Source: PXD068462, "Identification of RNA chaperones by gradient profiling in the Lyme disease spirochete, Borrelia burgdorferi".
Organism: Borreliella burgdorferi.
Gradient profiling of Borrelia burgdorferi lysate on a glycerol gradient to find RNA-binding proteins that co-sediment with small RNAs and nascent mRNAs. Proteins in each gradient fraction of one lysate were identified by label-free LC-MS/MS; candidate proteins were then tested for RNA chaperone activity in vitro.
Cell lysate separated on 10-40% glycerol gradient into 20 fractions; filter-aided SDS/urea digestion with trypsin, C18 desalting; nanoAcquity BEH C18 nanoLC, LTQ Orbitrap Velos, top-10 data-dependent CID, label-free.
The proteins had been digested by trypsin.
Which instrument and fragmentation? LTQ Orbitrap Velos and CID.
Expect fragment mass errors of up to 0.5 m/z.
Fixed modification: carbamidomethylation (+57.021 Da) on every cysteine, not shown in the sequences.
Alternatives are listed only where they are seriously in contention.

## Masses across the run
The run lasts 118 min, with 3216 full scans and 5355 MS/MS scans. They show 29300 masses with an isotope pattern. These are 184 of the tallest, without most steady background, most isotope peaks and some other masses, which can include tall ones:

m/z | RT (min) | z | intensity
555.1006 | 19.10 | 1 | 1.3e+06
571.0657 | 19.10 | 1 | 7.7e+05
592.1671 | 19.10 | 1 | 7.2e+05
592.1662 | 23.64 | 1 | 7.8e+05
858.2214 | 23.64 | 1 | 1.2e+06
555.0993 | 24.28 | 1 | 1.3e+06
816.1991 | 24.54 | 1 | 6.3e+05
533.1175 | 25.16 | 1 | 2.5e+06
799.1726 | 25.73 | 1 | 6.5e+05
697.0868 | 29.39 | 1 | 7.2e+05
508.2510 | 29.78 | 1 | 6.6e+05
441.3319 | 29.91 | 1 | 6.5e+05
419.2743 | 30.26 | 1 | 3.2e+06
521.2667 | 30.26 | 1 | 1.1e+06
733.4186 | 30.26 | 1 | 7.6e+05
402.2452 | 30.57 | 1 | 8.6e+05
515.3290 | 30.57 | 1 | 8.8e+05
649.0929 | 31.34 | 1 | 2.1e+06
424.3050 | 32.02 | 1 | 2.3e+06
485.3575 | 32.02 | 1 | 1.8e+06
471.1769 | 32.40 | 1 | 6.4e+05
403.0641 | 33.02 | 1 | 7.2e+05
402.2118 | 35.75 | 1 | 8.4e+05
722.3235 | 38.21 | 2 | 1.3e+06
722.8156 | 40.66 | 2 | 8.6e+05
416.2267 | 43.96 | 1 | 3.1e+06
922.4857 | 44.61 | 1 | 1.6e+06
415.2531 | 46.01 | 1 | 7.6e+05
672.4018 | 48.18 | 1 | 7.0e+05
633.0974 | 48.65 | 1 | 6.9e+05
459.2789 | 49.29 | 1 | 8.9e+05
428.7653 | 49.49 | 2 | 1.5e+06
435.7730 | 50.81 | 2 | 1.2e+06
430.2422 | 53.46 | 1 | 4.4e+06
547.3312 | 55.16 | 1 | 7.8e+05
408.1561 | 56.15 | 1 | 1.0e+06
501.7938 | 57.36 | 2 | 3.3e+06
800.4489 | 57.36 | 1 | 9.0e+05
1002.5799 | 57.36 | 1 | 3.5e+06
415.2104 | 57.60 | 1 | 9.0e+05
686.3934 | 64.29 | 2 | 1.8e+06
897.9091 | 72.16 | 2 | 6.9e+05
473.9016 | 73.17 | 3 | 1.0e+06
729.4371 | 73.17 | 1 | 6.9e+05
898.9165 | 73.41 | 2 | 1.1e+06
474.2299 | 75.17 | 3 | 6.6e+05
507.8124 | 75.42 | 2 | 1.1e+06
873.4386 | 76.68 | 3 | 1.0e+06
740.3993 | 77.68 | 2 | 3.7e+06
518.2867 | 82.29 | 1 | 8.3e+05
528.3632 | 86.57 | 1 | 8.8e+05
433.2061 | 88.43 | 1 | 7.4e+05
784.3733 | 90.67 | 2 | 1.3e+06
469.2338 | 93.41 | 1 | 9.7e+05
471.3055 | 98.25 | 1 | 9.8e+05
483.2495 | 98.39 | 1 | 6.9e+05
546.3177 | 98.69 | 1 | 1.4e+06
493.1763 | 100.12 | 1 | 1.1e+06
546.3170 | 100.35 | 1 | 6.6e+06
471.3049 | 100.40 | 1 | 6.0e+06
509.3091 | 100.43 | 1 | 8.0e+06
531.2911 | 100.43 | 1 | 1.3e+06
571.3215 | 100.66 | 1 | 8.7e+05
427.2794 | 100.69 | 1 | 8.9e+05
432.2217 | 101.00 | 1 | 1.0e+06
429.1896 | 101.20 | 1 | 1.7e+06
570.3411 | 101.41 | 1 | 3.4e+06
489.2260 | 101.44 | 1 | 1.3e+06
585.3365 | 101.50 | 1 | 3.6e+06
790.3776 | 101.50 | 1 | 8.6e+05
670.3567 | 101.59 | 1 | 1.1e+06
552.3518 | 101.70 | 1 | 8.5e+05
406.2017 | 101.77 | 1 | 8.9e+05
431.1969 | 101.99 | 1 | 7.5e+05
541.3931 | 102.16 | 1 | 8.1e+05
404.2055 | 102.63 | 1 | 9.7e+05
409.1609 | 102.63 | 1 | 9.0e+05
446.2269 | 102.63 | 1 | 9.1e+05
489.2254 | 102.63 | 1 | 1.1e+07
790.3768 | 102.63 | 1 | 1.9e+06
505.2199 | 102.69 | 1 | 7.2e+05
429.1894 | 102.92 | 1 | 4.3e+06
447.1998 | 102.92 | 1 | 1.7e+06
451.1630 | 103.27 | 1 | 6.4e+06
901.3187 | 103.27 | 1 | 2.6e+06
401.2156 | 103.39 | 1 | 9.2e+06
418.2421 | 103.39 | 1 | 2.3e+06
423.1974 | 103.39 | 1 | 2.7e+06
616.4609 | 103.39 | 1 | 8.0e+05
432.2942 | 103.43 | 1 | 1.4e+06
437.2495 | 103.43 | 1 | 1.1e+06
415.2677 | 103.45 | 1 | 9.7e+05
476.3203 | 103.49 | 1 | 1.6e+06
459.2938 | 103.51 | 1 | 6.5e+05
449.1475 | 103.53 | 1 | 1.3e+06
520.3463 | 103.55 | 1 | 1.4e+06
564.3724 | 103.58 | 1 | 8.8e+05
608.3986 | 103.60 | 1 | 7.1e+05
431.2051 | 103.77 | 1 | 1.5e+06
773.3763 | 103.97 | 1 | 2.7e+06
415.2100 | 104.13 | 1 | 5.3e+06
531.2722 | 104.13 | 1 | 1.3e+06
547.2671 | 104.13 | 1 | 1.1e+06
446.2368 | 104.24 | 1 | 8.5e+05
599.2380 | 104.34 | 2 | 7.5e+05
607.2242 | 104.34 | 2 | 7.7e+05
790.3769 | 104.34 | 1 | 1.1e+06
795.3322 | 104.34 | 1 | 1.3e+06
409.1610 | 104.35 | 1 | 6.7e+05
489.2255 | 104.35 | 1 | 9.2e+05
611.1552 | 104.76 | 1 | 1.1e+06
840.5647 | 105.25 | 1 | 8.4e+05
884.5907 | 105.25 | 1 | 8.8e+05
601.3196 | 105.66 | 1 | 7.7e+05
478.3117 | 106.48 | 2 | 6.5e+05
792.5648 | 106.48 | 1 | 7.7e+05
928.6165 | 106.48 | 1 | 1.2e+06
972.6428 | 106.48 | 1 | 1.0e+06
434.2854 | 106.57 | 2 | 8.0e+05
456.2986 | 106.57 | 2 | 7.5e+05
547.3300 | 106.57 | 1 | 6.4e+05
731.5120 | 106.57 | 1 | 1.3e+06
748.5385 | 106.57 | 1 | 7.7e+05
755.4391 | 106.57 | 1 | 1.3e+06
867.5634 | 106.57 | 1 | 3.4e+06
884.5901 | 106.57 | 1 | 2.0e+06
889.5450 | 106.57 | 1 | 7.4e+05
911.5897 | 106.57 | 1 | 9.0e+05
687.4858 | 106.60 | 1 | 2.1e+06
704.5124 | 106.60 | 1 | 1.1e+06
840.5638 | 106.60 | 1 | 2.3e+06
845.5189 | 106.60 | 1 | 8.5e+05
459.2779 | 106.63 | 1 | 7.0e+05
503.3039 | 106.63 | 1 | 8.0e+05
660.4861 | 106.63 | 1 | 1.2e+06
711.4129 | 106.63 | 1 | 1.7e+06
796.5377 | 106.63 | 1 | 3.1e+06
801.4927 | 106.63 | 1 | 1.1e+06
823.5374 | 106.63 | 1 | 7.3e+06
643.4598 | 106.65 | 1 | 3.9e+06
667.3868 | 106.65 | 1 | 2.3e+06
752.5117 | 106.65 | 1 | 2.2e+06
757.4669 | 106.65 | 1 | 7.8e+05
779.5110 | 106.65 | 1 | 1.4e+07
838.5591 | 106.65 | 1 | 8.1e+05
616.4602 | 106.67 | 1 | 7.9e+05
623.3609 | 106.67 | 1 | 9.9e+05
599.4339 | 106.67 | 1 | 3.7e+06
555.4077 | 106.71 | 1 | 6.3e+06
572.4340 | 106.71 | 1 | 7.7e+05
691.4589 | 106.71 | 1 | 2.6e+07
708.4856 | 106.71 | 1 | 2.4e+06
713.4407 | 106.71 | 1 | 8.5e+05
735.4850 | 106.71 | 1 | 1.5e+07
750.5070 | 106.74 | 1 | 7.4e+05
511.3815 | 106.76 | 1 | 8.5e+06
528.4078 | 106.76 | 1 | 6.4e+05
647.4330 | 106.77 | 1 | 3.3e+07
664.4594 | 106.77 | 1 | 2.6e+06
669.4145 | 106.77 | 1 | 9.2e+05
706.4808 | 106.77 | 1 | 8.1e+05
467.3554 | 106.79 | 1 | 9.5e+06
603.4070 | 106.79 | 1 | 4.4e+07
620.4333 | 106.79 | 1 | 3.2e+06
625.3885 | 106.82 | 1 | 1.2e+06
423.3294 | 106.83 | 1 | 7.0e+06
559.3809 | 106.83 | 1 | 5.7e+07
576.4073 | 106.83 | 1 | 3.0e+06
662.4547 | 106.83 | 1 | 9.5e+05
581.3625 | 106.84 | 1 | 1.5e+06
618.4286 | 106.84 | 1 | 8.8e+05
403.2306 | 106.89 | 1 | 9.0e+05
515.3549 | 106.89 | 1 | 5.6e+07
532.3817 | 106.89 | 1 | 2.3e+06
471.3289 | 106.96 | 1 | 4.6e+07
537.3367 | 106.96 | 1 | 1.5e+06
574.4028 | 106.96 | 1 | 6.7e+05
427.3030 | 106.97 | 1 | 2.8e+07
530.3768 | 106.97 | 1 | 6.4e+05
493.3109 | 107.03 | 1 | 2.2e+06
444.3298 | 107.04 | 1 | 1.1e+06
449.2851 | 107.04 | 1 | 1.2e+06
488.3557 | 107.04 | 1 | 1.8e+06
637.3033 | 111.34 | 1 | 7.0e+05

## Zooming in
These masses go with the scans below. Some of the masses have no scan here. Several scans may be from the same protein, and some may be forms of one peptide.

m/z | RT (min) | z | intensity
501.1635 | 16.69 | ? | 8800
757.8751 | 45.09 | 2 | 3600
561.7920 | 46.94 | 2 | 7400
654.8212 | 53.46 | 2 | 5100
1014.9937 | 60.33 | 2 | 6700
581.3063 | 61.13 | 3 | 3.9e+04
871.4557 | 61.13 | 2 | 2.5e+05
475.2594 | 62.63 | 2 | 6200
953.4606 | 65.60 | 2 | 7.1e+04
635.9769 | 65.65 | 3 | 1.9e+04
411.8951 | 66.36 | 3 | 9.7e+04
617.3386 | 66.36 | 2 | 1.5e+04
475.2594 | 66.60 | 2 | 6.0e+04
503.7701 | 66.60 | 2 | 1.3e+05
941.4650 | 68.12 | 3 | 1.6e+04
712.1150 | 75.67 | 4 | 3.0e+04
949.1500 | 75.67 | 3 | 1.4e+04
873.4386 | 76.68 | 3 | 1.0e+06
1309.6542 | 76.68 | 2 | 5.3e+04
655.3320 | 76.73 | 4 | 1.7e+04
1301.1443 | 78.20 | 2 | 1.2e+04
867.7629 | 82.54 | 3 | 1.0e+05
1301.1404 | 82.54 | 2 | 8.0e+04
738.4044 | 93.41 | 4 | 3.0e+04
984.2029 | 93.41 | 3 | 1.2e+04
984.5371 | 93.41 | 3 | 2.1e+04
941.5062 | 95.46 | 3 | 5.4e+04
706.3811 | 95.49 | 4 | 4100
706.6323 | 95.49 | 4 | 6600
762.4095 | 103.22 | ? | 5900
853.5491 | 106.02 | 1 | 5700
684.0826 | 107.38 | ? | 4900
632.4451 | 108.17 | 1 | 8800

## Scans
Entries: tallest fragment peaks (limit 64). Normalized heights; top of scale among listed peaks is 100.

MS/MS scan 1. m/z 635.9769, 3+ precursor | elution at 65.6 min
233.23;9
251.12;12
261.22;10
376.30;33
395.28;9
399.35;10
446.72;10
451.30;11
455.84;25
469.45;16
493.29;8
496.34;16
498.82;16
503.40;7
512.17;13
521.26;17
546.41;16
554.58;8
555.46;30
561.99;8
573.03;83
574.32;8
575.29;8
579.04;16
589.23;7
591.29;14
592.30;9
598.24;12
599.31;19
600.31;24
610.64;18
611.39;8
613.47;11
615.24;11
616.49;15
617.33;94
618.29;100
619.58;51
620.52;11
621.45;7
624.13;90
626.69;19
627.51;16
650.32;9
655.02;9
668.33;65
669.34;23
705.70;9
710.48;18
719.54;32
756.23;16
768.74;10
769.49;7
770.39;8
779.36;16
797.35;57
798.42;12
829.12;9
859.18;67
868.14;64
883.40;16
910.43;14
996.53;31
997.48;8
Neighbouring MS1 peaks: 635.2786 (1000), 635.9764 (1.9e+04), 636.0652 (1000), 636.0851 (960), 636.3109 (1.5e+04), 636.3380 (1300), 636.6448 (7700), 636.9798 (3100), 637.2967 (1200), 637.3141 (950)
Possible peptides:
  GNPTVEADVILEDGTYGR	99%
From: Enolase (eno, O51312)
Labelled peaks: 668.33 is y6, 868.14 is y16^2+, 797.35 is y7, 619.58 is y11^2+, 719.54 is y13^2+, 996.53 is b10, 555.46 is b11^2+, 455.84 is y8^2+, 883.40 is b9, 779.36 is y7-H2O, 496.34 is y4, 498.82 is b10^2+, 546.41 is b11-H2O^2+, 910.43 is y8, 798.42 is y7 13C, 598.24 is b6, 251.12 is b3-H2O, 399.35 is y7^2+, 395.28 is y3, 829.12 is b16-H2O^2+, 650.32 is y6-H2O, 655.02 is y12^2+, 561.99 is y10^2+, 997.48 is b10 13C, 503.40 is y9-H2O^2+

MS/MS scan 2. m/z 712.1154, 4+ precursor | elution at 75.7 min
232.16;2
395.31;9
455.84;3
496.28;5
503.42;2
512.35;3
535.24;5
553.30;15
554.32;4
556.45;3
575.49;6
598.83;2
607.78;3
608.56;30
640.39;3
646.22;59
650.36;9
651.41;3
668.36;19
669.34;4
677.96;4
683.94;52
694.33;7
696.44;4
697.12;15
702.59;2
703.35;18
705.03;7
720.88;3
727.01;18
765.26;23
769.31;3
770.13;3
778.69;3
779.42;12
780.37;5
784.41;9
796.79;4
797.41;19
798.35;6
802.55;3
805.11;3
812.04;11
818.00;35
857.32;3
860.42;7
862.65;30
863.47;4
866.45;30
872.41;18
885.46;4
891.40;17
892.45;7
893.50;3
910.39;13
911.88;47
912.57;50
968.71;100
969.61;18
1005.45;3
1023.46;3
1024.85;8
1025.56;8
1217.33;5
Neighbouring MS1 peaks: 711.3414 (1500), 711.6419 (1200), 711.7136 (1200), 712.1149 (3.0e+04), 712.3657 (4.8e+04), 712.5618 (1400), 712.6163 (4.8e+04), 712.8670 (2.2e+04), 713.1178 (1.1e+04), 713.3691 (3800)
Against scan 1, this peptide measures about 939.52 Da heavier. Shared peaks include that scan's y3, y4, y6, y7, y8 and y8^2+. Moved by the same mass, divided by the ion's charge: scan 1's b10^2+ to 968.71 (b18^2+ here).
Possible peptides:
  ARQIIDSRGNPTVEADVILEDGTYGR	99%
From: Enolase (eno, O51312)
Labelled peaks: 968.71 is b18^2+, 646.22 is b18^3+, 683.94 is b19^3+, 911.88 is b17^2+, 818.00 is b23^3+, 862.65 is b16^2+, 608.56 is b17^3+, 765.26 is b21^3+, 668.36 is y6, 797.41 is y7, 727.01 is b20^3+, 872.41 is b24^3+, 891.40 is b25^3+, 553.30 is y5, 910.39 is y8, 779.42 is y7-H2O, 650.36 is y6-H2O, 784.41 is b7, 395.31 is y3, 705.03 is b13^2+, 798.35 is y7 13C, 496.28 is y4, 535.24 is y5-H2O, 669.34 is y6 13C, 554.32 is y5 13C, 556.45 is b10^2+, 805.11 is b15^2+, 1023.46 is y9, 455.84 is y8^2+, 512.35 is y9^2+, 1005.45 is y9-H2O, 651.41 is y6-H2O 13C, 232.16 is y2

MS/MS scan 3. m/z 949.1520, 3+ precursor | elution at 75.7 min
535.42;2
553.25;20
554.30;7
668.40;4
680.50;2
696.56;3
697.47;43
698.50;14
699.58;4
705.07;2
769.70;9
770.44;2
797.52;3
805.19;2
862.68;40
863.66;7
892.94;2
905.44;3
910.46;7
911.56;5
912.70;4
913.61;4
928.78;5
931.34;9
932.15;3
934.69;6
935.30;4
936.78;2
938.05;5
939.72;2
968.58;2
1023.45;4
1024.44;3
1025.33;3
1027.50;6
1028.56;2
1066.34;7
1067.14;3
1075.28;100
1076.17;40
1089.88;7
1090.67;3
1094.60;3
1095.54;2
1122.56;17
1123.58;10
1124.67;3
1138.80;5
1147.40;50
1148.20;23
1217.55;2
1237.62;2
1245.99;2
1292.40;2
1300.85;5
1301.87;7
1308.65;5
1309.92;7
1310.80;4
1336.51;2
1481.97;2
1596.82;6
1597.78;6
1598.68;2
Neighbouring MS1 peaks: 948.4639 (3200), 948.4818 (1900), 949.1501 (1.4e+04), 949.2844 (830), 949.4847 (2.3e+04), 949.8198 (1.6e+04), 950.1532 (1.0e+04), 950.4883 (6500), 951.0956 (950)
The same neutral mass as scan 2, at another charge and at about the same time. Recurring here: that scan's b13^2+, b16^2+, y5, y6, y8 and y9.
Possible peptides:
  ARQIIDSRGNPTVEADVILEDGTYGR	99%
From: Enolase (eno, O51312)
Labelled peaks: 1075.28 is y20^2+, 1147.40 is b21^2+, 697.47 is b6, 862.68 is b16^2+, 553.25 is y5, 1122.56 is y10, 698.50 is b6 13C, 1123.58 is y10 13C, 769.70 is b14^2+, 910.46 is y8, 554.30 is y5 13C, 1308.65 is y12, 911.56 is y8 13C, 1023.45 is y9, 668.40 is y6, 1024.44 is y9 13C, 1094.60 is b10-NH3, 1095.54 is b10-NH3 13C, 1237.62 is y11, 705.07 is b13^2+

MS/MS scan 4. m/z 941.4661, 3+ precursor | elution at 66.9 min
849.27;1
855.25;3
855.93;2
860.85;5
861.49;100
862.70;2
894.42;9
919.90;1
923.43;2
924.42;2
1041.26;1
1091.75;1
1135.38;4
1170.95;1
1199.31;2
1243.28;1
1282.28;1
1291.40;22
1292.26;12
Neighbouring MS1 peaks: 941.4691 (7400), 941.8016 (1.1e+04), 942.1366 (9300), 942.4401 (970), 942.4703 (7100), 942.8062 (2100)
Possible peptides:
  AAVPSGASTGINEAVELRDGDKSVYMGK	90%
From: Enolase (eno, O51312)
Labelled peaks: 861.49 is y25^3+, 1291.40 is y25^2+, 894.42 is b11-H2O or y26^3+, 1135.38 is y21^2+, 855.25 is y25-H2O^3+

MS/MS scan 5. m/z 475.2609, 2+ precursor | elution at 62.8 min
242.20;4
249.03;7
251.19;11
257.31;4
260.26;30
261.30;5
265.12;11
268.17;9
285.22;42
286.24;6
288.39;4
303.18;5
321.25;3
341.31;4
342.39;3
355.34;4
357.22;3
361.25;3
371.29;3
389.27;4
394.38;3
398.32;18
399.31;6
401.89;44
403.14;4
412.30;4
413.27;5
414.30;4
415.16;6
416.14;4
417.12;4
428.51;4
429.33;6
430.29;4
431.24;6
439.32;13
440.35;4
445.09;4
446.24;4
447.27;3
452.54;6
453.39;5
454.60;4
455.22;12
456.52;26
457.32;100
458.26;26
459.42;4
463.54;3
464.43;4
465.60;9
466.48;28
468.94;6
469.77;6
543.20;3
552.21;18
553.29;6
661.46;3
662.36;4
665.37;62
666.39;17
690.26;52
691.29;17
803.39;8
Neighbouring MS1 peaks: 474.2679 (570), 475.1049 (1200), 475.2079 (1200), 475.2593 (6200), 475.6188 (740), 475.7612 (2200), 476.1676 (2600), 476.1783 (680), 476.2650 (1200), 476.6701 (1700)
Possible peptides:
  FHIYEIK	99%
From: Enolase (eno, O51312)
Labelled peaks: 665.37 is y5, 690.26 is b5, 401.89 is y6^2+, 285.22 is b2, 260.26 is y2, 466.48 is precursor-H2O^2+, 552.21 is y4, 398.32 is b3, 691.29 is b5 13C, 666.39 is y5 13C, 803.39 is b6, 399.31 is b3 13C, 553.29 is y4 13C, 242.20 is y2-H2O, 389.27 is y3, 543.20 is b4-H2O

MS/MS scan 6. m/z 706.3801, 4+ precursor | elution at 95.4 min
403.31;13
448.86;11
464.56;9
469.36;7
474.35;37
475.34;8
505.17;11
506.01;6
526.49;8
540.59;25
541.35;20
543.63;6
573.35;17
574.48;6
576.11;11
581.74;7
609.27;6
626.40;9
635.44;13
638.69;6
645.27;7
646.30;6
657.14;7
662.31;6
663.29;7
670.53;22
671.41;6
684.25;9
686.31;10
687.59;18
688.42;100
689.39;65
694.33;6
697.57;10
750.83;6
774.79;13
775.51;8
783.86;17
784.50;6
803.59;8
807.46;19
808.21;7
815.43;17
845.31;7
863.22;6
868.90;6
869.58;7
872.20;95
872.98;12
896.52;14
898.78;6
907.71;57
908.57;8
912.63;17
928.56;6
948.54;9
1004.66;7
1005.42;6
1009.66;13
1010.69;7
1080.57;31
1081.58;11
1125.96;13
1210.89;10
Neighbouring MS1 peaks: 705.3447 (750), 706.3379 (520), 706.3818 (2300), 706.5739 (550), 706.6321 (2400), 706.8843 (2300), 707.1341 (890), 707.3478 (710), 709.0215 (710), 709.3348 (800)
Possible peptides:
  AIENIKNIIAPELEGMSALNQVAIDR	99%
From: Enolase (eno, O51312)
Labelled peaks: 872.20 is y16^2+, 907.71 is y17^2+, 474.35 is y4, 1080.57 is b10, 912.63 is b17^2+, 815.43 is y7, 573.35 is y5, 896.52 is b8, 1125.96 is b21^2+, 1009.66 is b9, 403.31 is y3, 448.86 is b8^2+, 1081.58 is b10 13C, 1210.89 is b23^2+, 475.34 is y4 13C, 803.59 is b15^2+, 1004.66 is b19^2+, 1010.69 is b9 13C, 928.56 is y8, 574.48 is y5 13C

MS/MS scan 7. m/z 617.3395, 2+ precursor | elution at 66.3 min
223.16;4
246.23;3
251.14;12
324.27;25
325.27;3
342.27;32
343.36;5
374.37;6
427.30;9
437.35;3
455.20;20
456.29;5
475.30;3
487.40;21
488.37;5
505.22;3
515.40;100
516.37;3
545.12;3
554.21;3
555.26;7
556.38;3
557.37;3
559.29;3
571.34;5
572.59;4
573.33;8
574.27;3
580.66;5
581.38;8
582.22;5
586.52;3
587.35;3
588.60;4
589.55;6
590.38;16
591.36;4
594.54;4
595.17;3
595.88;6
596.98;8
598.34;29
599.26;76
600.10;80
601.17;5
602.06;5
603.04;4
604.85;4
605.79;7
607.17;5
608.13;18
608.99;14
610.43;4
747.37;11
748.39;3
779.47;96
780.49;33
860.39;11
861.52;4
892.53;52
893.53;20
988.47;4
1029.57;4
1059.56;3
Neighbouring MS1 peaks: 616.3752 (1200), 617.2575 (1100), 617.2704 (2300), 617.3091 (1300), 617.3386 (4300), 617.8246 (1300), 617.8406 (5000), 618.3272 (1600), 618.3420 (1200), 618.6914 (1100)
Possible peptides:
  GFHIYEIKAR	99%
From: Enolase (eno, O51312)
Labelled peaks: 515.40 is y8^2+, 779.47 is y6, 892.53 is y7, 780.49 is y6 13C, 342.27 is b3, 598.34 is y5-H2O, 324.27 is b3-H2O, 487.40 is y4, 893.53 is y7 13C, 455.20 is b4, 608.13 is precursor-H2O^2+, 590.38 is a5, 860.39 is b7, 747.37 is b6, 427.30 is a4, 374.37 is y3, 456.29 is b4 13C, 488.37 is y4 13C, 861.52 is b7 13C, 1029.57 is y8, 988.47 is b8, 1059.56 is b9, 246.23 is y2, 437.35 is b4-H2O, 748.39 is b6 13C

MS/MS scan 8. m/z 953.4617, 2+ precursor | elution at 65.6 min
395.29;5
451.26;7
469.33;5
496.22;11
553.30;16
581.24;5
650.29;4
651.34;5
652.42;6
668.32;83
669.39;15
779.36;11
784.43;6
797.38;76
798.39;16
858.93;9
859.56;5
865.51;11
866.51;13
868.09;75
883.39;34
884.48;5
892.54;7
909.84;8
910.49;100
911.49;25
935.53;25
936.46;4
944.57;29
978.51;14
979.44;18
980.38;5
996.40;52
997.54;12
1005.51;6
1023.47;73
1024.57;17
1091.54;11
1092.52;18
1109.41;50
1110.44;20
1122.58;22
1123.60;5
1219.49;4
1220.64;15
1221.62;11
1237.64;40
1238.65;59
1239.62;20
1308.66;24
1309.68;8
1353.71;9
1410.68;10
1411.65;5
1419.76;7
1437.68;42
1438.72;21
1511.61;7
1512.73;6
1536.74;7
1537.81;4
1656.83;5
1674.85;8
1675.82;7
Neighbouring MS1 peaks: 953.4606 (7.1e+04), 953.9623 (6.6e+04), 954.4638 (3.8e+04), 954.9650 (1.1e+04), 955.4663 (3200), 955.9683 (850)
Same neutral mass as scan 1, at another charge and at about the same time. Shared peaks include scan 1's b9, b10, y3, y4, y6, y7, y8 and y16^2+.
Possible peptides:
  GNPTVEADVILEDGTYGR	99%
From: Enolase (eno, O51312)
Labelled peaks: 910.49 is y8, 668.32 is y6, 797.38 is y7, 868.09 is y16^2+, 1023.47 is y9, 1238.65 is b12, 996.40 is b10, 1109.41 is b11, 1437.68 is y13, 1237.64 is y11, 883.39 is b9, 944.57 is precursor-H2O^2+, 911.49 is y8 13C, 1308.66 is y12, 1122.58 is y10, 1438.72 is y13 13C, 1110.44 is b11 13C, 1239.62 is b12 13C, 1092.52 is b11-NH3, 979.44 is b10-NH3, 1024.57 is y9 13C, 553.30 is y5, 798.39 is y7 13C, 1220.64 is b12-H2O or y11-NH3, 978.51 is b10-H2O, 997.54 is b10 13C, 865.51 is b9-H2O, 496.22 is y4, 779.36 is y7-H2O, 1091.54 is b11-H2O, 1410.68 is b14, 858.93 is y16-H2O^2+, 1353.71 is b13, 1674.85 is b16, 1309.68 is y12 13C, 1511.61 is b15, 1419.76 is y13-H2O, 892.54 is y8-H2O, 1536.74 is y14, 451.26 is b5-H2O, 1675.82 is b16 13C, 784.43 is b8, 652.42 is b7-NH3, 1512.73 is b15 13C, 1005.51 is y9-H2O, 1656.83 is b16-H2O, 1411.65 is b14 13C, 980.38 is b10-NH3 13C, 395.29 is y3, 469.33 is b5, 581.24 is b6-NH3, 884.48 is b9 13C, 1123.60 is y10 13C, 1219.49 is y11-H2O, 1537.81 is y14 13C, 650.29 is y6-H2O

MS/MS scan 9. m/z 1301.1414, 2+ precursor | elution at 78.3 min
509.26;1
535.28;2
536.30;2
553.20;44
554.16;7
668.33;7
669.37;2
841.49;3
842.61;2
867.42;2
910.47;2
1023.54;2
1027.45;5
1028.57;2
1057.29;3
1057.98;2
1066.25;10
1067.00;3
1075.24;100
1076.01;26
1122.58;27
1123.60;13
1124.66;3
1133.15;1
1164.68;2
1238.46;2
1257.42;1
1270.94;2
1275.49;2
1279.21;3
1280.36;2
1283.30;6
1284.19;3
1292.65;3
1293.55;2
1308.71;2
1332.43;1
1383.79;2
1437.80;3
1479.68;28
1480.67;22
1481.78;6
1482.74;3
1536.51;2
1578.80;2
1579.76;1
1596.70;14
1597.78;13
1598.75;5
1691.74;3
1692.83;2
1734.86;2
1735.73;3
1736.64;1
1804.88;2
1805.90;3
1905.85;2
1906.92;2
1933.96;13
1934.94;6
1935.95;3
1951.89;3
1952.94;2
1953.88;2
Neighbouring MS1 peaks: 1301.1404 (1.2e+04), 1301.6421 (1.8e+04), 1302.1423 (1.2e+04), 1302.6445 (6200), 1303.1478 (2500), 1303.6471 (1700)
Compared with scan 2, the neutral mass is about 244.16 Da lighter. Recurring here: scan 2's y5, y8 and y9.
Possible peptides:
  [Gln->pyro-Glu]-QIIDSRGNPTVEADVILEDGTYGR	99%
From: Enolase (eno, O51312)
Labelled peaks: 1075.24 is y20^2+, 553.20 is y5, 1479.68 is b14, 1122.58 is y10, 1480.67 is b14 13C, 1123.60 is y10 13C, 1933.96 is b18, 1066.25 is y20-H2O^2+, 554.16 is y5 13C, 1934.94 is b18 13C, 1691.74 is b16, 1735.73 is y16 13C, 1437.80 is y13, 1734.86 is y16, 1692.83 is b16 13C, 867.42 is b8, 1578.80 is b15, 1906.92 is y18 13C, 1804.88 is b17, 1905.85 is y18, 536.30 is y5-NH3, 535.28 is y5-H2O, 910.47 is y8, 1023.54 is y9, 1579.76 is b15 13C

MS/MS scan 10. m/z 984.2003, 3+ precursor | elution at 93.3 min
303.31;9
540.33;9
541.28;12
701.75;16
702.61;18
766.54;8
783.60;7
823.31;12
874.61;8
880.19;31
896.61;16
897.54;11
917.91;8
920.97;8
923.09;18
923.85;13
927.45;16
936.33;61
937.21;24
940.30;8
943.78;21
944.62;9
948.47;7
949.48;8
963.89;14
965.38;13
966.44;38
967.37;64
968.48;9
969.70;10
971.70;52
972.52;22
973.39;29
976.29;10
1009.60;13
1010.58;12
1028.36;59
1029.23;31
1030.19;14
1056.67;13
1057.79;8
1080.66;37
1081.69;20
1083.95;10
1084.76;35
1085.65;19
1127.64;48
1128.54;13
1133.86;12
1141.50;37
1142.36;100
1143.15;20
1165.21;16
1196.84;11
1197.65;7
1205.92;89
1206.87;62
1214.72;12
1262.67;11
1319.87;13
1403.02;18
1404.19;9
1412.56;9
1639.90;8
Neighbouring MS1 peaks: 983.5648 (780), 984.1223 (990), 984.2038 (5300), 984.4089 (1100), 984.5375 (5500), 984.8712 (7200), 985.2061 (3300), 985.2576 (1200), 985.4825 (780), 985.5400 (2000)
Compared with scan 6, this peptide measures about 128.09 Da heavier. Recurring here: that scan's b8, b9 and b10. Moved by the same mass, divided by the ion's charge: that scan's y7 to 943.78 (y8 here), y8 to 1056.67 (y9 here), y16^2+ to 936.33 (y17^2+ here), y17^2+ to 971.70 (y18^2+ here).
Possible peptides:
  AIENIKNIIAPELEGMSALNQVAIDRK	99%
From: Enolase (eno, O51312)
Labelled peaks: 1205.92 is y22^2+, 936.33 is y17^2+, 1028.36 is y19^2+, 971.70 is y18^2+, 1127.64 is y10, 1141.50 is y21^2+, 1080.66 is b10, 1084.76 is y20^2+, 880.19 is y24^3+, 943.78 is y8, 1081.69 is b10 13C, 923.09 is y25^3+, 1403.02 is b26^2+ or y13, 896.61 is b8, 1009.60 is b9, 1056.67 is y9, 1128.54 is y10 13C, 541.28 is b5 or b10^2+, 823.31 is y15^2+, 1214.72 is y11, 1262.67 is y23^2+, 897.54 is b8 13C, 1196.84 is y11-H2O or y22-H2O^2+, 303.31 is y2, 944.62 is y8 13C, 1057.79 is y9 13C, 783.60 is b7, 948.47 is b18^2+

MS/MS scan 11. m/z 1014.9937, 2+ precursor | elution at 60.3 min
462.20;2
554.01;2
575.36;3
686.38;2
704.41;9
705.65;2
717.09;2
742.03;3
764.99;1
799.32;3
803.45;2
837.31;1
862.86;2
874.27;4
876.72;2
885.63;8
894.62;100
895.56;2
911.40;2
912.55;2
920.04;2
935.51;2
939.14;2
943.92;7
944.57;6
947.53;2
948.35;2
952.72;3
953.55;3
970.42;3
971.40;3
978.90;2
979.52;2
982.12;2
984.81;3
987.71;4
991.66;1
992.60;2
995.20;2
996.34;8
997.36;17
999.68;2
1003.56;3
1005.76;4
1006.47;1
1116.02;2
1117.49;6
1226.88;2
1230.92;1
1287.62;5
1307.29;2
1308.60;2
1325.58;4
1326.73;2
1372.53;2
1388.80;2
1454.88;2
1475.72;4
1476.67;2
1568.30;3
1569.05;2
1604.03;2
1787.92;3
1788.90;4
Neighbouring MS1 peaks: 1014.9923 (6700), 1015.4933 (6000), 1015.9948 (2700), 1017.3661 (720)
Possible peptides:
  AAVPSGASTGINEAVELRDGD	99%
From: Enolase (eno, O51312)
Labelled peaks: 894.62 is y18^2+, 704.41 is y6, 885.63 is y18-H2O^2+, 943.92 is y19^2+, 1117.49 is y10, 1287.62 is y12, 1788.90 is y18 13C, 1325.58 is b15, 1475.72 is y14, 874.27 is y8, 799.32 is b10, 1787.92 is y18, 575.36 is y5, 1003.56 is y9, 1476.67 is y14 13C, 1326.73 is b15 13C, 1454.88 is b16, 1388.80 is y13, 912.55 is b11, 1308.60 is b15-NH3, 803.45 is y7, 979.52 is y20^2+, 462.20 is y4

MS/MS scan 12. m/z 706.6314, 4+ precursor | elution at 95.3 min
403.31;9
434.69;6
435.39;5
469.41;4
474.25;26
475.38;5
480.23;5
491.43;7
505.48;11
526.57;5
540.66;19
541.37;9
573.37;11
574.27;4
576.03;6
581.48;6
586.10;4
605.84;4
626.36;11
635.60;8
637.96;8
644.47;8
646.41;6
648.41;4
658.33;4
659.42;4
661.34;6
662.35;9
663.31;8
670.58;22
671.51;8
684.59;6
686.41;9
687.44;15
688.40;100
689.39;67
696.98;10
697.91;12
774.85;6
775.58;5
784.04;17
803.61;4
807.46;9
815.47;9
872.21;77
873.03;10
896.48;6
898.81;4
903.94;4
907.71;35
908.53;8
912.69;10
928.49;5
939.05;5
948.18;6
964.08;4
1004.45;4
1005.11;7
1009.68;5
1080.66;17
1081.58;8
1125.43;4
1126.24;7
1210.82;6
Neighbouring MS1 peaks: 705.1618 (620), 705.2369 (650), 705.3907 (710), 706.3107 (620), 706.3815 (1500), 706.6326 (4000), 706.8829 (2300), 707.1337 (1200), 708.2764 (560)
Possible peptides:
  AIENIKNIIAPELEGMSALNQVAIDR via the M+1 peak	90%
From: Enolase (eno, O51312)
Labelled peaks: 872.21 is y16^2+, 907.71 is y17^2+, 474.25 is y4, 1080.66 is b10, 505.48 is b9^2+, 573.37 is y5, 912.69 is b17^2+, 403.31 is y3, 815.47 is y7, 541.37 is b5, 1081.58 is b10 13C, 637.96 is y12^2+, 948.18 is b18^2+, 896.48 is b8, 1210.82 is b23^2+, 475.38 is y4 13C, 928.49 is y8, 1009.68 is b9, 803.61 is b15^2+, 964.08 is y18^2+, 574.27 is y5 13C

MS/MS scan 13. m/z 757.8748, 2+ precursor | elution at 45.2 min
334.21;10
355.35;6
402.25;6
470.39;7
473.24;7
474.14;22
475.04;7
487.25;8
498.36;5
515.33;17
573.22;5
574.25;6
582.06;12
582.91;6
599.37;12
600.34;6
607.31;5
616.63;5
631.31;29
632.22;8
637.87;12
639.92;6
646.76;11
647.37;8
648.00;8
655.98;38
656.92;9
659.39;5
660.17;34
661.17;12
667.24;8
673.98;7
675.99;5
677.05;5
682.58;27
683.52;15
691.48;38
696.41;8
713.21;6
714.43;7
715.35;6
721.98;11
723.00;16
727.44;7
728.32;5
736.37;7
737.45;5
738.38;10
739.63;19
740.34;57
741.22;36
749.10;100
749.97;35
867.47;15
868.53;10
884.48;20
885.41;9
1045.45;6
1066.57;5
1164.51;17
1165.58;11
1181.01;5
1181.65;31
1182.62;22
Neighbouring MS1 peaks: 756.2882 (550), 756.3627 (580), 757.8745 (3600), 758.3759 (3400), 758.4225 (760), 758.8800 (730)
Possible peptides:
  QIIDSRGNPTVEAD	99%
From: Enolase (eno, O51312)
Labelled peaks: 749.10 is precursor-H2O^2+, 691.48 is b13^2+, 655.98 is b12^2+, 1181.65 is b11, 631.31 is y6, 1182.62 is b11 13C, 884.48 is b8, 1164.51 is b11-NH3, 867.47 is b8-NH3, 1165.58 is b11-NH3 13C, 334.21 is y3, 868.53 is b8-NH3 13C, 885.41 is b8 13C, 632.22 is y6 13C, 696.41 is b6-NH3, 727.44 is y7-H2O, 470.39 is b4, 1045.45 is y10, 713.21 is b6, 355.35 is b3

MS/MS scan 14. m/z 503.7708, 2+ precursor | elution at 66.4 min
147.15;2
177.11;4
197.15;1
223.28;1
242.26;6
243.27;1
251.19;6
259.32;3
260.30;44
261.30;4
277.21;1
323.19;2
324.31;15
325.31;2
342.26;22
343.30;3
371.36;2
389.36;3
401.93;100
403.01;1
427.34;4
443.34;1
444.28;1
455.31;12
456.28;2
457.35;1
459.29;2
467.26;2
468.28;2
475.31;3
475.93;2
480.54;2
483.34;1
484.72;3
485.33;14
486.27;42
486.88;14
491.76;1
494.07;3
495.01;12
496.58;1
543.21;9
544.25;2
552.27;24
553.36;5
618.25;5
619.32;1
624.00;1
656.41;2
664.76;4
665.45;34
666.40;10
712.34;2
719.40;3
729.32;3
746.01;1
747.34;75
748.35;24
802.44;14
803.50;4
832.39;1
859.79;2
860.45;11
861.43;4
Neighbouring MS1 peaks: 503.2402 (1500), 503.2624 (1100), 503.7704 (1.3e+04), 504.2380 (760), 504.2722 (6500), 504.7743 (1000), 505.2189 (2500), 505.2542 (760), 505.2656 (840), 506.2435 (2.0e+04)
Compared with scan 5, this peptide measures about 57.02 Da heavier. The peaks in common include scan 5's y2, y3, y4, y5 and y6^2+. Moved by the same mass: scan 5's b2 to 342.26 (b3 here), b3 to 455.31 (b4 here), b5 to 747.34 (b6 here), b6 to 860.45 (b7 here).
Possible peptides:
  GFHIYEIK	99%
From: Enolase (eno, O51312)
Labelled peaks: 401.93 is y6^2+, 747.34 is b6, 260.30 is y2, 665.45 is y5, 552.27 is y4, 748.35 is b6 13C, 342.26 is b3, 324.31 is b3-H2O or y5-H2O^2+, 802.44 is y6, 495.01 is precursor-H2O^2+, 455.31 is b4, 860.45 is b7, 666.40 is y5 13C, 242.26 is y2-H2O, 553.36 is y4 13C, 618.25 is b5, 861.43 is b7 13C, 803.50 is y6 13C, 427.34 is a4, 177.11 is a2, 719.40 is a6, 475.31 is y7^2+, 389.36 is y3, 729.32 is b6-H2O, 456.28 is b4 13C, 371.36 is y3-H2O, 619.32 is b5 13C

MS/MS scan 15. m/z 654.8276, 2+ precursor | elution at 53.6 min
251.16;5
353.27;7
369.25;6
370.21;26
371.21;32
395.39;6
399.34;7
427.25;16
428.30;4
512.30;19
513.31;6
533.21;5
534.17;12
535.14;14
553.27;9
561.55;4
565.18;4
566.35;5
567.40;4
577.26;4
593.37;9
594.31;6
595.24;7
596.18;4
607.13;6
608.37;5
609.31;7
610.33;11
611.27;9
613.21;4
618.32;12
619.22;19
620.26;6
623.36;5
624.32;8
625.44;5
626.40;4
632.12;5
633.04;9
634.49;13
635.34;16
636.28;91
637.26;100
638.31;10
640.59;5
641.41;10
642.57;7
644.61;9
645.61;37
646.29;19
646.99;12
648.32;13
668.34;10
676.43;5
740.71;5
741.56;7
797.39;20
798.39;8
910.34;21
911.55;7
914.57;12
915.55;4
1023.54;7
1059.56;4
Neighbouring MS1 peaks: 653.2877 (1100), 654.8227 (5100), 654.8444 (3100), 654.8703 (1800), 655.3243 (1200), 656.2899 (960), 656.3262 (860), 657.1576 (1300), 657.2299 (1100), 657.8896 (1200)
Relative to scan 8, the neutral mass is about 597.27 Da lighter. Recurring here: that scan's y3, y5, y6, y7, y8 and y9. Shifted by that mass: scan 8's b11 to 512.30 (b5 here), b12 to 641.41 (b6 here), b15 to 914.57 (b9 here).
Possible peptides:
  ADVILEDGTYGR	99%
From: Enolase (eno, O51312)
Labelled peaks: 645.61 is precursor-H2O^2+, 371.21 is a4, 910.34 is y8, 797.39 is y7, 512.30 is b5, 914.57 is b9, 610.33 is y11-H2O^2+, 668.34 is y6, 641.41 is b6, 553.27 is y5, 798.39 is y7 13C, 1023.54 is y9, 395.39 is y3, 513.31 is b5 13C, 623.36 is b6-H2O, 915.55 is b9 13C, 1059.56 is b10-H2O

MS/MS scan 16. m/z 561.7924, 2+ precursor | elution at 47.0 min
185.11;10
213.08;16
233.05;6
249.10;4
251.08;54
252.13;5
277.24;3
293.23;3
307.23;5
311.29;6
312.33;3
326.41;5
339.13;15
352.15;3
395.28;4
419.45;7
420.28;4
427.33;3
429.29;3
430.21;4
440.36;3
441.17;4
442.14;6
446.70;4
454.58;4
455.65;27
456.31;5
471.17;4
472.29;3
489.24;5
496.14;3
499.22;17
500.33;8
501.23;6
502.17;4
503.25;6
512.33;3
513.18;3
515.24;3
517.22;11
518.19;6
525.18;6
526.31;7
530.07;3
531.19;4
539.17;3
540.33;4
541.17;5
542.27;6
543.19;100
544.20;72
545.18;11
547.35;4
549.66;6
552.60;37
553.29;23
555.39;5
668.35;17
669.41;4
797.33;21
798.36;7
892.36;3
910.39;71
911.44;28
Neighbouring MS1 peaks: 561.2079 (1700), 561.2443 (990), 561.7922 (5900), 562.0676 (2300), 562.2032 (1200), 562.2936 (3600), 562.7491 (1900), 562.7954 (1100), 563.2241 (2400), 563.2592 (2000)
Against scan 15, this peptide measures about 186.07 Da lighter. The peaks in common include that scan's y3, y5, y6, y7 and y8.
Possible peptides:
  VILEDGTYGR	99%
From: Enolase (eno, O51312)
Labelled peaks: 910.39 is y8, 552.60 is precursor-H2O^2+, 911.44 is y8 13C, 455.65 is y8^2+, 553.29 is y5, 797.33 is y7, 668.35 is y6, 213.08 is b2, 185.11 is a2, 798.36 is y7 13C, 395.28 is y3, 669.41 is y6 13C, 427.33 is a4, 892.36 is y8-H2O

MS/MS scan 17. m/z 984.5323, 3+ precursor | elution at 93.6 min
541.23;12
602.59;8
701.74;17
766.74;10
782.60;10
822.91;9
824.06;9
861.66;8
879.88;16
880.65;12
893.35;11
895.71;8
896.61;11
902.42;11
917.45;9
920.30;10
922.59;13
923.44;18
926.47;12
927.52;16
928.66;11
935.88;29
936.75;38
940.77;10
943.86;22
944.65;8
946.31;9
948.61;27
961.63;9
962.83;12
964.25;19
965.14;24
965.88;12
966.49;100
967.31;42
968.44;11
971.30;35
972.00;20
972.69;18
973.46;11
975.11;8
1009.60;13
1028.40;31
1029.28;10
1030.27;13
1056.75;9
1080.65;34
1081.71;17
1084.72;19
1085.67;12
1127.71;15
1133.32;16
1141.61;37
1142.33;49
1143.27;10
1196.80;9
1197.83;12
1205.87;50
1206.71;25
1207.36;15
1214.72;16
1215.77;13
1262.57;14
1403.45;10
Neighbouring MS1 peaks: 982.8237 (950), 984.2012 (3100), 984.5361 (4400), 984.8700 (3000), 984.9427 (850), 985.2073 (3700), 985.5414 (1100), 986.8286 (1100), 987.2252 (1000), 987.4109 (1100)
Possible peptides:
  AIENIKNIIAPELEGMSALNQVAIDRK via the M+1 peak	45%
  AIENIKN[Deamidated]IIAPELEGMSALNQVAIDRK	20%
  AIEN[Deamidated]IKNIIAPELEGMSALNQVAIDRK	10%
  AIENIKNIIAPELEGMSALN[Deamidated]QVAIDRK	10%
Either deamidation, or the instrument picked a heavier isotope.
From: Enolase (eno, O51312)
Labelled peaks (first sequence): 1205.87 is y22^2+, 1141.61 is y21^2+, 971.30 is y18^2+, 1080.65 is b10, 1028.40 is y19^2+, 943.86 is y8, 1084.72 is y20^2+, 1081.71 is b10 13C, 1214.72 is y11, 1127.71 is y10, 1262.57 is y23^2+, 1215.77 is y11 13C, 1009.60 is b9, 541.23 is b10^2+ or b5, 896.61 is b8, 1196.80 is y11-H2O or y22-H2O^2+, 1056.75 is y9, 602.59 is y5

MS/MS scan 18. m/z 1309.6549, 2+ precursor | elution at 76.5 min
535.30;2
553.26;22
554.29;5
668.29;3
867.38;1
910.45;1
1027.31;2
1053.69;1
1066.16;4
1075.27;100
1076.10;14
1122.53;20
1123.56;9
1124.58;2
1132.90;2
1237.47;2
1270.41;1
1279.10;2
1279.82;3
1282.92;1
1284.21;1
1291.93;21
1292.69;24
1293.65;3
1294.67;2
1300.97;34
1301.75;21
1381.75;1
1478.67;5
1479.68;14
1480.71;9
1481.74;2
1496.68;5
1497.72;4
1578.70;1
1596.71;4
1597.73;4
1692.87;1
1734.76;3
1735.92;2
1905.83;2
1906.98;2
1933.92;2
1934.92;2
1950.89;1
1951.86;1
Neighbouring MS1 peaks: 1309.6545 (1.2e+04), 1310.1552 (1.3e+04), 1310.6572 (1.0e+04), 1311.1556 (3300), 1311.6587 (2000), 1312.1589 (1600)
Compared with scan 9, this peptide measures about 17.03 Da heavier. Recurring here: that scan's y5, y8, y10, y16, y18 and y20^2+. Shifted by that mass: scan 9's b14 to 1496.68, b18 to 1950.89.
Possible peptides:
  QIIDSRGNPTVEADVILEDGTYGR	90%
From: Enolase (eno, O51312)
Labelled peaks: 1075.27 is y20^2+, 1300.97 is precursor-H2O^2+, 1292.69 is b12-H2O, 553.26 is y5, 1122.53 is y10, 1479.68 is b14-NH3, 1480.71 is b14-NH3 13C, 1123.56 is y10 13C, 1496.68 is b14, 554.29 is y5 13C, 1478.67 is b14-H2O, 1066.16 is y20-H2O^2+, 1497.72 is b14 13C, 668.29 is y6, 1734.76 is y16, 1934.92 is b18-NH3 13C, 1905.83 is y18, 1933.92 is b18-NH3, 1735.92 is y16 13C, 1237.47 is y11, 1906.98 is y18 13C, 1951.86 is b18 13C, 1381.75 is b13, 1950.89 is b18, 910.45 is y8, 867.38 is b8-NH3, 1578.70 is b15-NH3

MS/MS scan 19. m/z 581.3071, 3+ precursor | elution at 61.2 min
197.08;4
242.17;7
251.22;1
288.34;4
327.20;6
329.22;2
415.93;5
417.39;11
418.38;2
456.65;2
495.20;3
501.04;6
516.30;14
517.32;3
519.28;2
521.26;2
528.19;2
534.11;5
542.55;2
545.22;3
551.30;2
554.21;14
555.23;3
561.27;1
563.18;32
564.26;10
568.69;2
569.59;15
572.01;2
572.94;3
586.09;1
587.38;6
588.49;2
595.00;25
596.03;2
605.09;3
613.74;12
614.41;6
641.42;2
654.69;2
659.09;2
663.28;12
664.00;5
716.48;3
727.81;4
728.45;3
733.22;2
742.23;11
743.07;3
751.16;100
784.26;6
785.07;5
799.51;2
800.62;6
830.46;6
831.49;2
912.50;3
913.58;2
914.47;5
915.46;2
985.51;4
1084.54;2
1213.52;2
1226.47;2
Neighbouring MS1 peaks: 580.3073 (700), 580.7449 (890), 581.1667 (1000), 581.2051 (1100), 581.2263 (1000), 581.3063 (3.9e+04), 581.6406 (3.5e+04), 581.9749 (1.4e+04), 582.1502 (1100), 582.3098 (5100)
Relative to scan 11, this peptide measures about 287.07 Da lighter. Shared peaks include that scan's b10 and b11. Moved by the same mass: that scan's y5 to 288.34 (y2 here), y6 to 417.39 (y3 here), y7 to 516.30 (y4 here), y8 to 587.38 (y5 here), y9 to 716.48 (y6 here).
Possible peptides:
  AAVPSGASTGINEAVELR	99%
From: Enolase (eno, O51312)
Labelled peaks: 751.16 is y15^2+, 595.00 is y11^2+, 569.59 is b13-H2O^2+, 554.21 is b7, 516.30 is y4, 613.74 is b14^2+, 663.28 is b15^2+, 417.39 is y3, 242.17 is b3, 830.46 is y7, 501.04 is y9^2+, 587.38 is y5, 800.62 is y16^2+, 415.93 is y7^2+, 727.81 is b16^2+, 288.34 is y2, 517.32 is y4 13C, 912.50 is b11, 555.23 is b7 13C, 716.48 is y6, 551.30 is y10^2+, 1084.54 is y10-NH3, 799.51 is b10, 913.58 is b11 13C, 588.49 is y5 13C, 418.38 is y3 13C, 831.49 is y7 13C

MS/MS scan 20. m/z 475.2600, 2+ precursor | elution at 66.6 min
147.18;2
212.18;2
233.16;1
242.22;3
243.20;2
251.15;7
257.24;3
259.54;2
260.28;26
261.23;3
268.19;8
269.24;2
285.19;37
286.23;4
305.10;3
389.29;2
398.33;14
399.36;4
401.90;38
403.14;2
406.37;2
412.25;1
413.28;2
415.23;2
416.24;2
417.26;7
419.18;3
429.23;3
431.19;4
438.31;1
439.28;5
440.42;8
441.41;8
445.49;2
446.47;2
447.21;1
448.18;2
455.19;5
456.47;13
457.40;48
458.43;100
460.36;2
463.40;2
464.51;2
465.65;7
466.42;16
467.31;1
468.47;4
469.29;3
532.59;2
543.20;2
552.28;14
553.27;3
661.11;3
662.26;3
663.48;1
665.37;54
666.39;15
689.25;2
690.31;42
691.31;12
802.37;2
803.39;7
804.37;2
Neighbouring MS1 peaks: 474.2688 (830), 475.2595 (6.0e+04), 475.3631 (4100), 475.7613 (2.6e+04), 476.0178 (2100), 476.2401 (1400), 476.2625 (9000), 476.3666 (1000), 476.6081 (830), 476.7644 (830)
The same precursor as scan 5, but 4 min later. The peaks in common include scan 5's b3, b5, b6, y2, y3, y4, y5 and y6^2+.
Possible peptides:
  FHIYEIK	99%
From: Enolase (eno, O51312)
Labelled peaks: 665.37 is y5, 690.31 is b5, 401.90 is y6^2+, 285.19 is b2, 260.28 is y2, 466.42 is precursor-H2O^2+, 666.39 is y5 13C, 552.28 is y4, 398.33 is b3, 691.31 is b5 13C, 803.39 is b6, 399.36 is b3 13C, 553.27 is y4 13C, 242.22 is y2-H2O, 257.24 is a2, 543.20 is b4-H2O, 389.29 is y3, 804.37 is b6 13C

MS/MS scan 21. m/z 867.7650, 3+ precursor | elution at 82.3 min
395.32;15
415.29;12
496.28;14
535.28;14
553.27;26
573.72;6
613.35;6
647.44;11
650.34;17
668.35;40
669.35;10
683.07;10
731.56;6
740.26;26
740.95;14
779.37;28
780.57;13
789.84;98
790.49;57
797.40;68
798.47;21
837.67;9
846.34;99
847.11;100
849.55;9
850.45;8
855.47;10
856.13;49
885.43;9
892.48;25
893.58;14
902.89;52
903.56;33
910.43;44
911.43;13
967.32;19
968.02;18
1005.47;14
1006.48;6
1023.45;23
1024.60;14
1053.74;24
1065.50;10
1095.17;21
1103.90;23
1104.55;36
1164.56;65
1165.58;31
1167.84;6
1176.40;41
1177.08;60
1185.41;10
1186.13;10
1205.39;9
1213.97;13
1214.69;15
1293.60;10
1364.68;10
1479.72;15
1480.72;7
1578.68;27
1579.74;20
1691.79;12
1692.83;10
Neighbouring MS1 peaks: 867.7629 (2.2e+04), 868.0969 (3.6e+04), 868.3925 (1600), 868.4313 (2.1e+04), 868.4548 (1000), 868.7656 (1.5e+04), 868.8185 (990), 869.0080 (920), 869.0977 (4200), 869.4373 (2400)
The same neutral mass as scan 9, in a different charge state, but 4 min later. Shared peaks include that scan's b14, b15, b16, y5, y8 and y9.
Possible peptides:
  [Gln->pyro-Glu]-QIIDSRGNPTVEADVILEDGTYGR	99%
From: Enolase (eno, O51312)
Labelled peaks: 846.34 is b16^2+, 789.84 is b15^2+, 797.40 is y7, 1164.56 is b11, 902.89 is b17^2+, 910.43 is y8, 668.35 is y6, 1165.58 is b11 13C, 779.37 is y7-H2O, 1578.68 is b15, 740.26 is b14^2+, 553.27 is y5, 892.48 is y8-H2O, 1053.74 is b20^2+, 1023.45 is y9, 1103.90 is b21^2+, 798.47 is y7 13C, 1095.17 is b21-H2O^2+, 1579.74 is b15 13C, 967.32 is b18^2+, 650.34 is y6-H2O, 1479.72 is b14, 395.32 is y3, 535.28 is y5-H2O, 1005.47 is y9-H2O, 1024.60 is y9 13C, 893.58 is y8-H2O 13C, 496.28 is y4, 1213.97 is b23^2+, 911.43 is y8 13C, 1691.79 is b16, 647.44 is b12^2+, 1293.60 is b12, 1185.41 is b22^2+, 669.35 is y6 13C, 1692.83 is b16 13C, 683.07 is b13^2+, 1364.68 is b13, 1065.50 is b10, 837.67 is b16-H2O^2+, 1480.72 is b14 13C, 731.56 is b14-H2O^2+, 573.72 is b11-H2O^2+

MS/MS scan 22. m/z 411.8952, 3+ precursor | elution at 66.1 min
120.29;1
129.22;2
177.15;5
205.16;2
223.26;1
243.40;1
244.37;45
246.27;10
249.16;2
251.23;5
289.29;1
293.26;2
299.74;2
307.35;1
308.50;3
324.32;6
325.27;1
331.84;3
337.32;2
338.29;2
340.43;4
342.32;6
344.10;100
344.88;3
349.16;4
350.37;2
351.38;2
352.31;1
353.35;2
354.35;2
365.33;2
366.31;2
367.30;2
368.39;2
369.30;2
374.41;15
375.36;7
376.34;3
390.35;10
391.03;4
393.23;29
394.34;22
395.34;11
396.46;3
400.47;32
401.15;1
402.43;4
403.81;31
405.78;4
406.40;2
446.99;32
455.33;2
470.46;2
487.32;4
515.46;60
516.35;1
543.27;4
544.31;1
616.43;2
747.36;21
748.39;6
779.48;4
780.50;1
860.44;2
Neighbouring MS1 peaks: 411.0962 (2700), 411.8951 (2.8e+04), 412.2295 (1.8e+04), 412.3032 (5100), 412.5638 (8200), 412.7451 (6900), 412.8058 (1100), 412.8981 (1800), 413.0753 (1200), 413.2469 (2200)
The same neutral mass as scan 7, in a different charge state and at about the same time. The peaks in common include scan 7's b3, b4, b6, y2, y4, y6 and y8^2+.
Possible peptides:
  GFHIYEIKAR	99%
From: Enolase (eno, O51312)
Labelled peaks: 344.10 is y8^3+, 515.46 is y8^2+, 244.37 is y4^2+, 446.99 is y7^2+, 393.23 is y9^3+, 747.36 is b6, 374.41 is y3 or b6^2+, 390.35 is y6^2+, 246.27 is y2, 342.32 is b3, 748.39 is b6 13C, 177.15 is a2, 779.48 is y6, 487.32 is y4, 455.33 is b4, 616.43 is y5, 780.50 is y6 13C

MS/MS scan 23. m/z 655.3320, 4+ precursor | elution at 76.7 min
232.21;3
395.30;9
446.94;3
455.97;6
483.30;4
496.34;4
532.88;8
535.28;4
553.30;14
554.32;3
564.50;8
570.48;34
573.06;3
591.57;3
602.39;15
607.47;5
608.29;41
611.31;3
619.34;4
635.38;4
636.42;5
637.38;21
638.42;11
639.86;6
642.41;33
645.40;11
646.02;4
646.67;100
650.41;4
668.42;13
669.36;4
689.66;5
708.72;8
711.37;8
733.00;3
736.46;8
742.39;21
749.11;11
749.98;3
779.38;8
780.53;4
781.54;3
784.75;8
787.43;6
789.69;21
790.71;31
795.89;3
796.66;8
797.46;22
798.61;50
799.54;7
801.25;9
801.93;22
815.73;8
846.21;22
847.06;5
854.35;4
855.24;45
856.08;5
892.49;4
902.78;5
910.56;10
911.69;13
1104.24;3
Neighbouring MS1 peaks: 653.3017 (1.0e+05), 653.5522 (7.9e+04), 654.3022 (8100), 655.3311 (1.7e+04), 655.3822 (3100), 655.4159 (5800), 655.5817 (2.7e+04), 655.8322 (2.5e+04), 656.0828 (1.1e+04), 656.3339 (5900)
The same neutral mass as scan 18, in a different charge state and at about the same time. Shared peaks include scan 18's y5, y6 and y8.
Possible peptides:
  QIIDSRGNPTVEADVILEDGTYGR	90%
From: Enolase (eno, O51312)
Labelled peaks: 798.61 is b15^2+, 855.24 is b16^2+, 797.46 is y7, 846.21 is b16-H2O^2+, 789.69 is b15-H2O^2+, 553.30 is y5, 911.69 is b17^2+, 668.42 is y6, 749.11 is b14^2+, 910.56 is y8, 395.30 is y3, 779.38 is y7-H2O, 669.36 is y6 13C, 496.34 is y4, 780.53 is y7-H2O 13C, 892.49 is y8-H2O, 535.28 is y5-H2O, 650.41 is y6-H2O, 554.32 is y5 13C, 232.21 is y2

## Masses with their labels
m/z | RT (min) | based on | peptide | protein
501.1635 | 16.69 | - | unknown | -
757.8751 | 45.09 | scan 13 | QIIDSRGNPTVEAD | eno
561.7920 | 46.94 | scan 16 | VILEDGTYGR | eno
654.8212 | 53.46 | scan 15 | ADVILEDGTYGR | eno
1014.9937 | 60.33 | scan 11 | AAVPSGASTGINEAVELRDGD | eno
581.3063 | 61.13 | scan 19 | AAVPSGASTGINEAVELR | eno
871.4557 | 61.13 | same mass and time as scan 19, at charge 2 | AAVPSGASTGINEAVELR | eno
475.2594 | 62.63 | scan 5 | FHIYEIK | eno
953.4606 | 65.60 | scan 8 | GNPTVEADVILEDGTYGR | eno
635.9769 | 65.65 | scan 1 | GNPTVEADVILEDGTYGR | eno
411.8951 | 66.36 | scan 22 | GFHIYEIKAR | eno
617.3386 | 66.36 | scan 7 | GFHIYEIKAR | eno
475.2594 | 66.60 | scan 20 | FHIYEIK | eno
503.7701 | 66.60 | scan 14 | GFHIYEIK | eno
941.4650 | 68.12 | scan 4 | AAVPSGASTGINEAVELRDGDKSVYMGK | eno
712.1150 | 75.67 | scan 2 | ARQIIDSRGNPTVEADVILEDGTYGR | eno
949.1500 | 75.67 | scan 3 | ARQIIDSRGNPTVEADVILEDGTYGR | eno
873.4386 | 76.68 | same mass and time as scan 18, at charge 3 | QIIDSRGNPTVEADVILEDGTYGR | eno
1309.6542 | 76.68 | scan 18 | QIIDSRGNPTVEADVILEDGTYGR | eno
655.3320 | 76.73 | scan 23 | QIIDSRGNPTVEADVILEDGTYGR | eno
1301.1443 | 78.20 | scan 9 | [Gln->pyro-Glu]-QIIDSRGNPTVEADVILEDGTYGR | eno
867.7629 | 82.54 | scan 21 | [Gln->pyro-Glu]-QIIDSRGNPTVEADVILEDGTYGR | eno
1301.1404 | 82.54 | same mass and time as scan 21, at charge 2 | [Gln->pyro-Glu]-QIIDSRGNPTVEADVILEDGTYGR | eno
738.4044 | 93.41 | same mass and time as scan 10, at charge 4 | AIENIKNIIAPELEGMSALNQVAIDRK | eno
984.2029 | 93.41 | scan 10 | AIENIKNIIAPELEGMSALNQVAIDRK | eno
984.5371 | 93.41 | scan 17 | AIENIKNIIAPELEGMSALNQVAIDRK via the M+1 peak (uncertain) | eno
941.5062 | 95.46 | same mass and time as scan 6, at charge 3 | AIENIKNIIAPELEGMSALNQVAIDR | eno
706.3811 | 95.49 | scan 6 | AIENIKNIIAPELEGMSALNQVAIDR | eno
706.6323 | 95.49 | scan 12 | AIENIKNIIAPELEGMSALNQVAIDR via the M+1 peak | eno
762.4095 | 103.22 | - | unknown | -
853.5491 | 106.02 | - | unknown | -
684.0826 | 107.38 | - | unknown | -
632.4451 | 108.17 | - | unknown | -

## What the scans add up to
- Scans 1, 2, 3, 4, 5, 6, 7, 8, 9, 10, 11, 12, 13, 14, 15, 16, 17, 18, 19, 20, 21, 22 and 23: 14 peptides of Enolase (eno, O51312). These scans cover residues 2-63 and 68-94 of its 433 residues.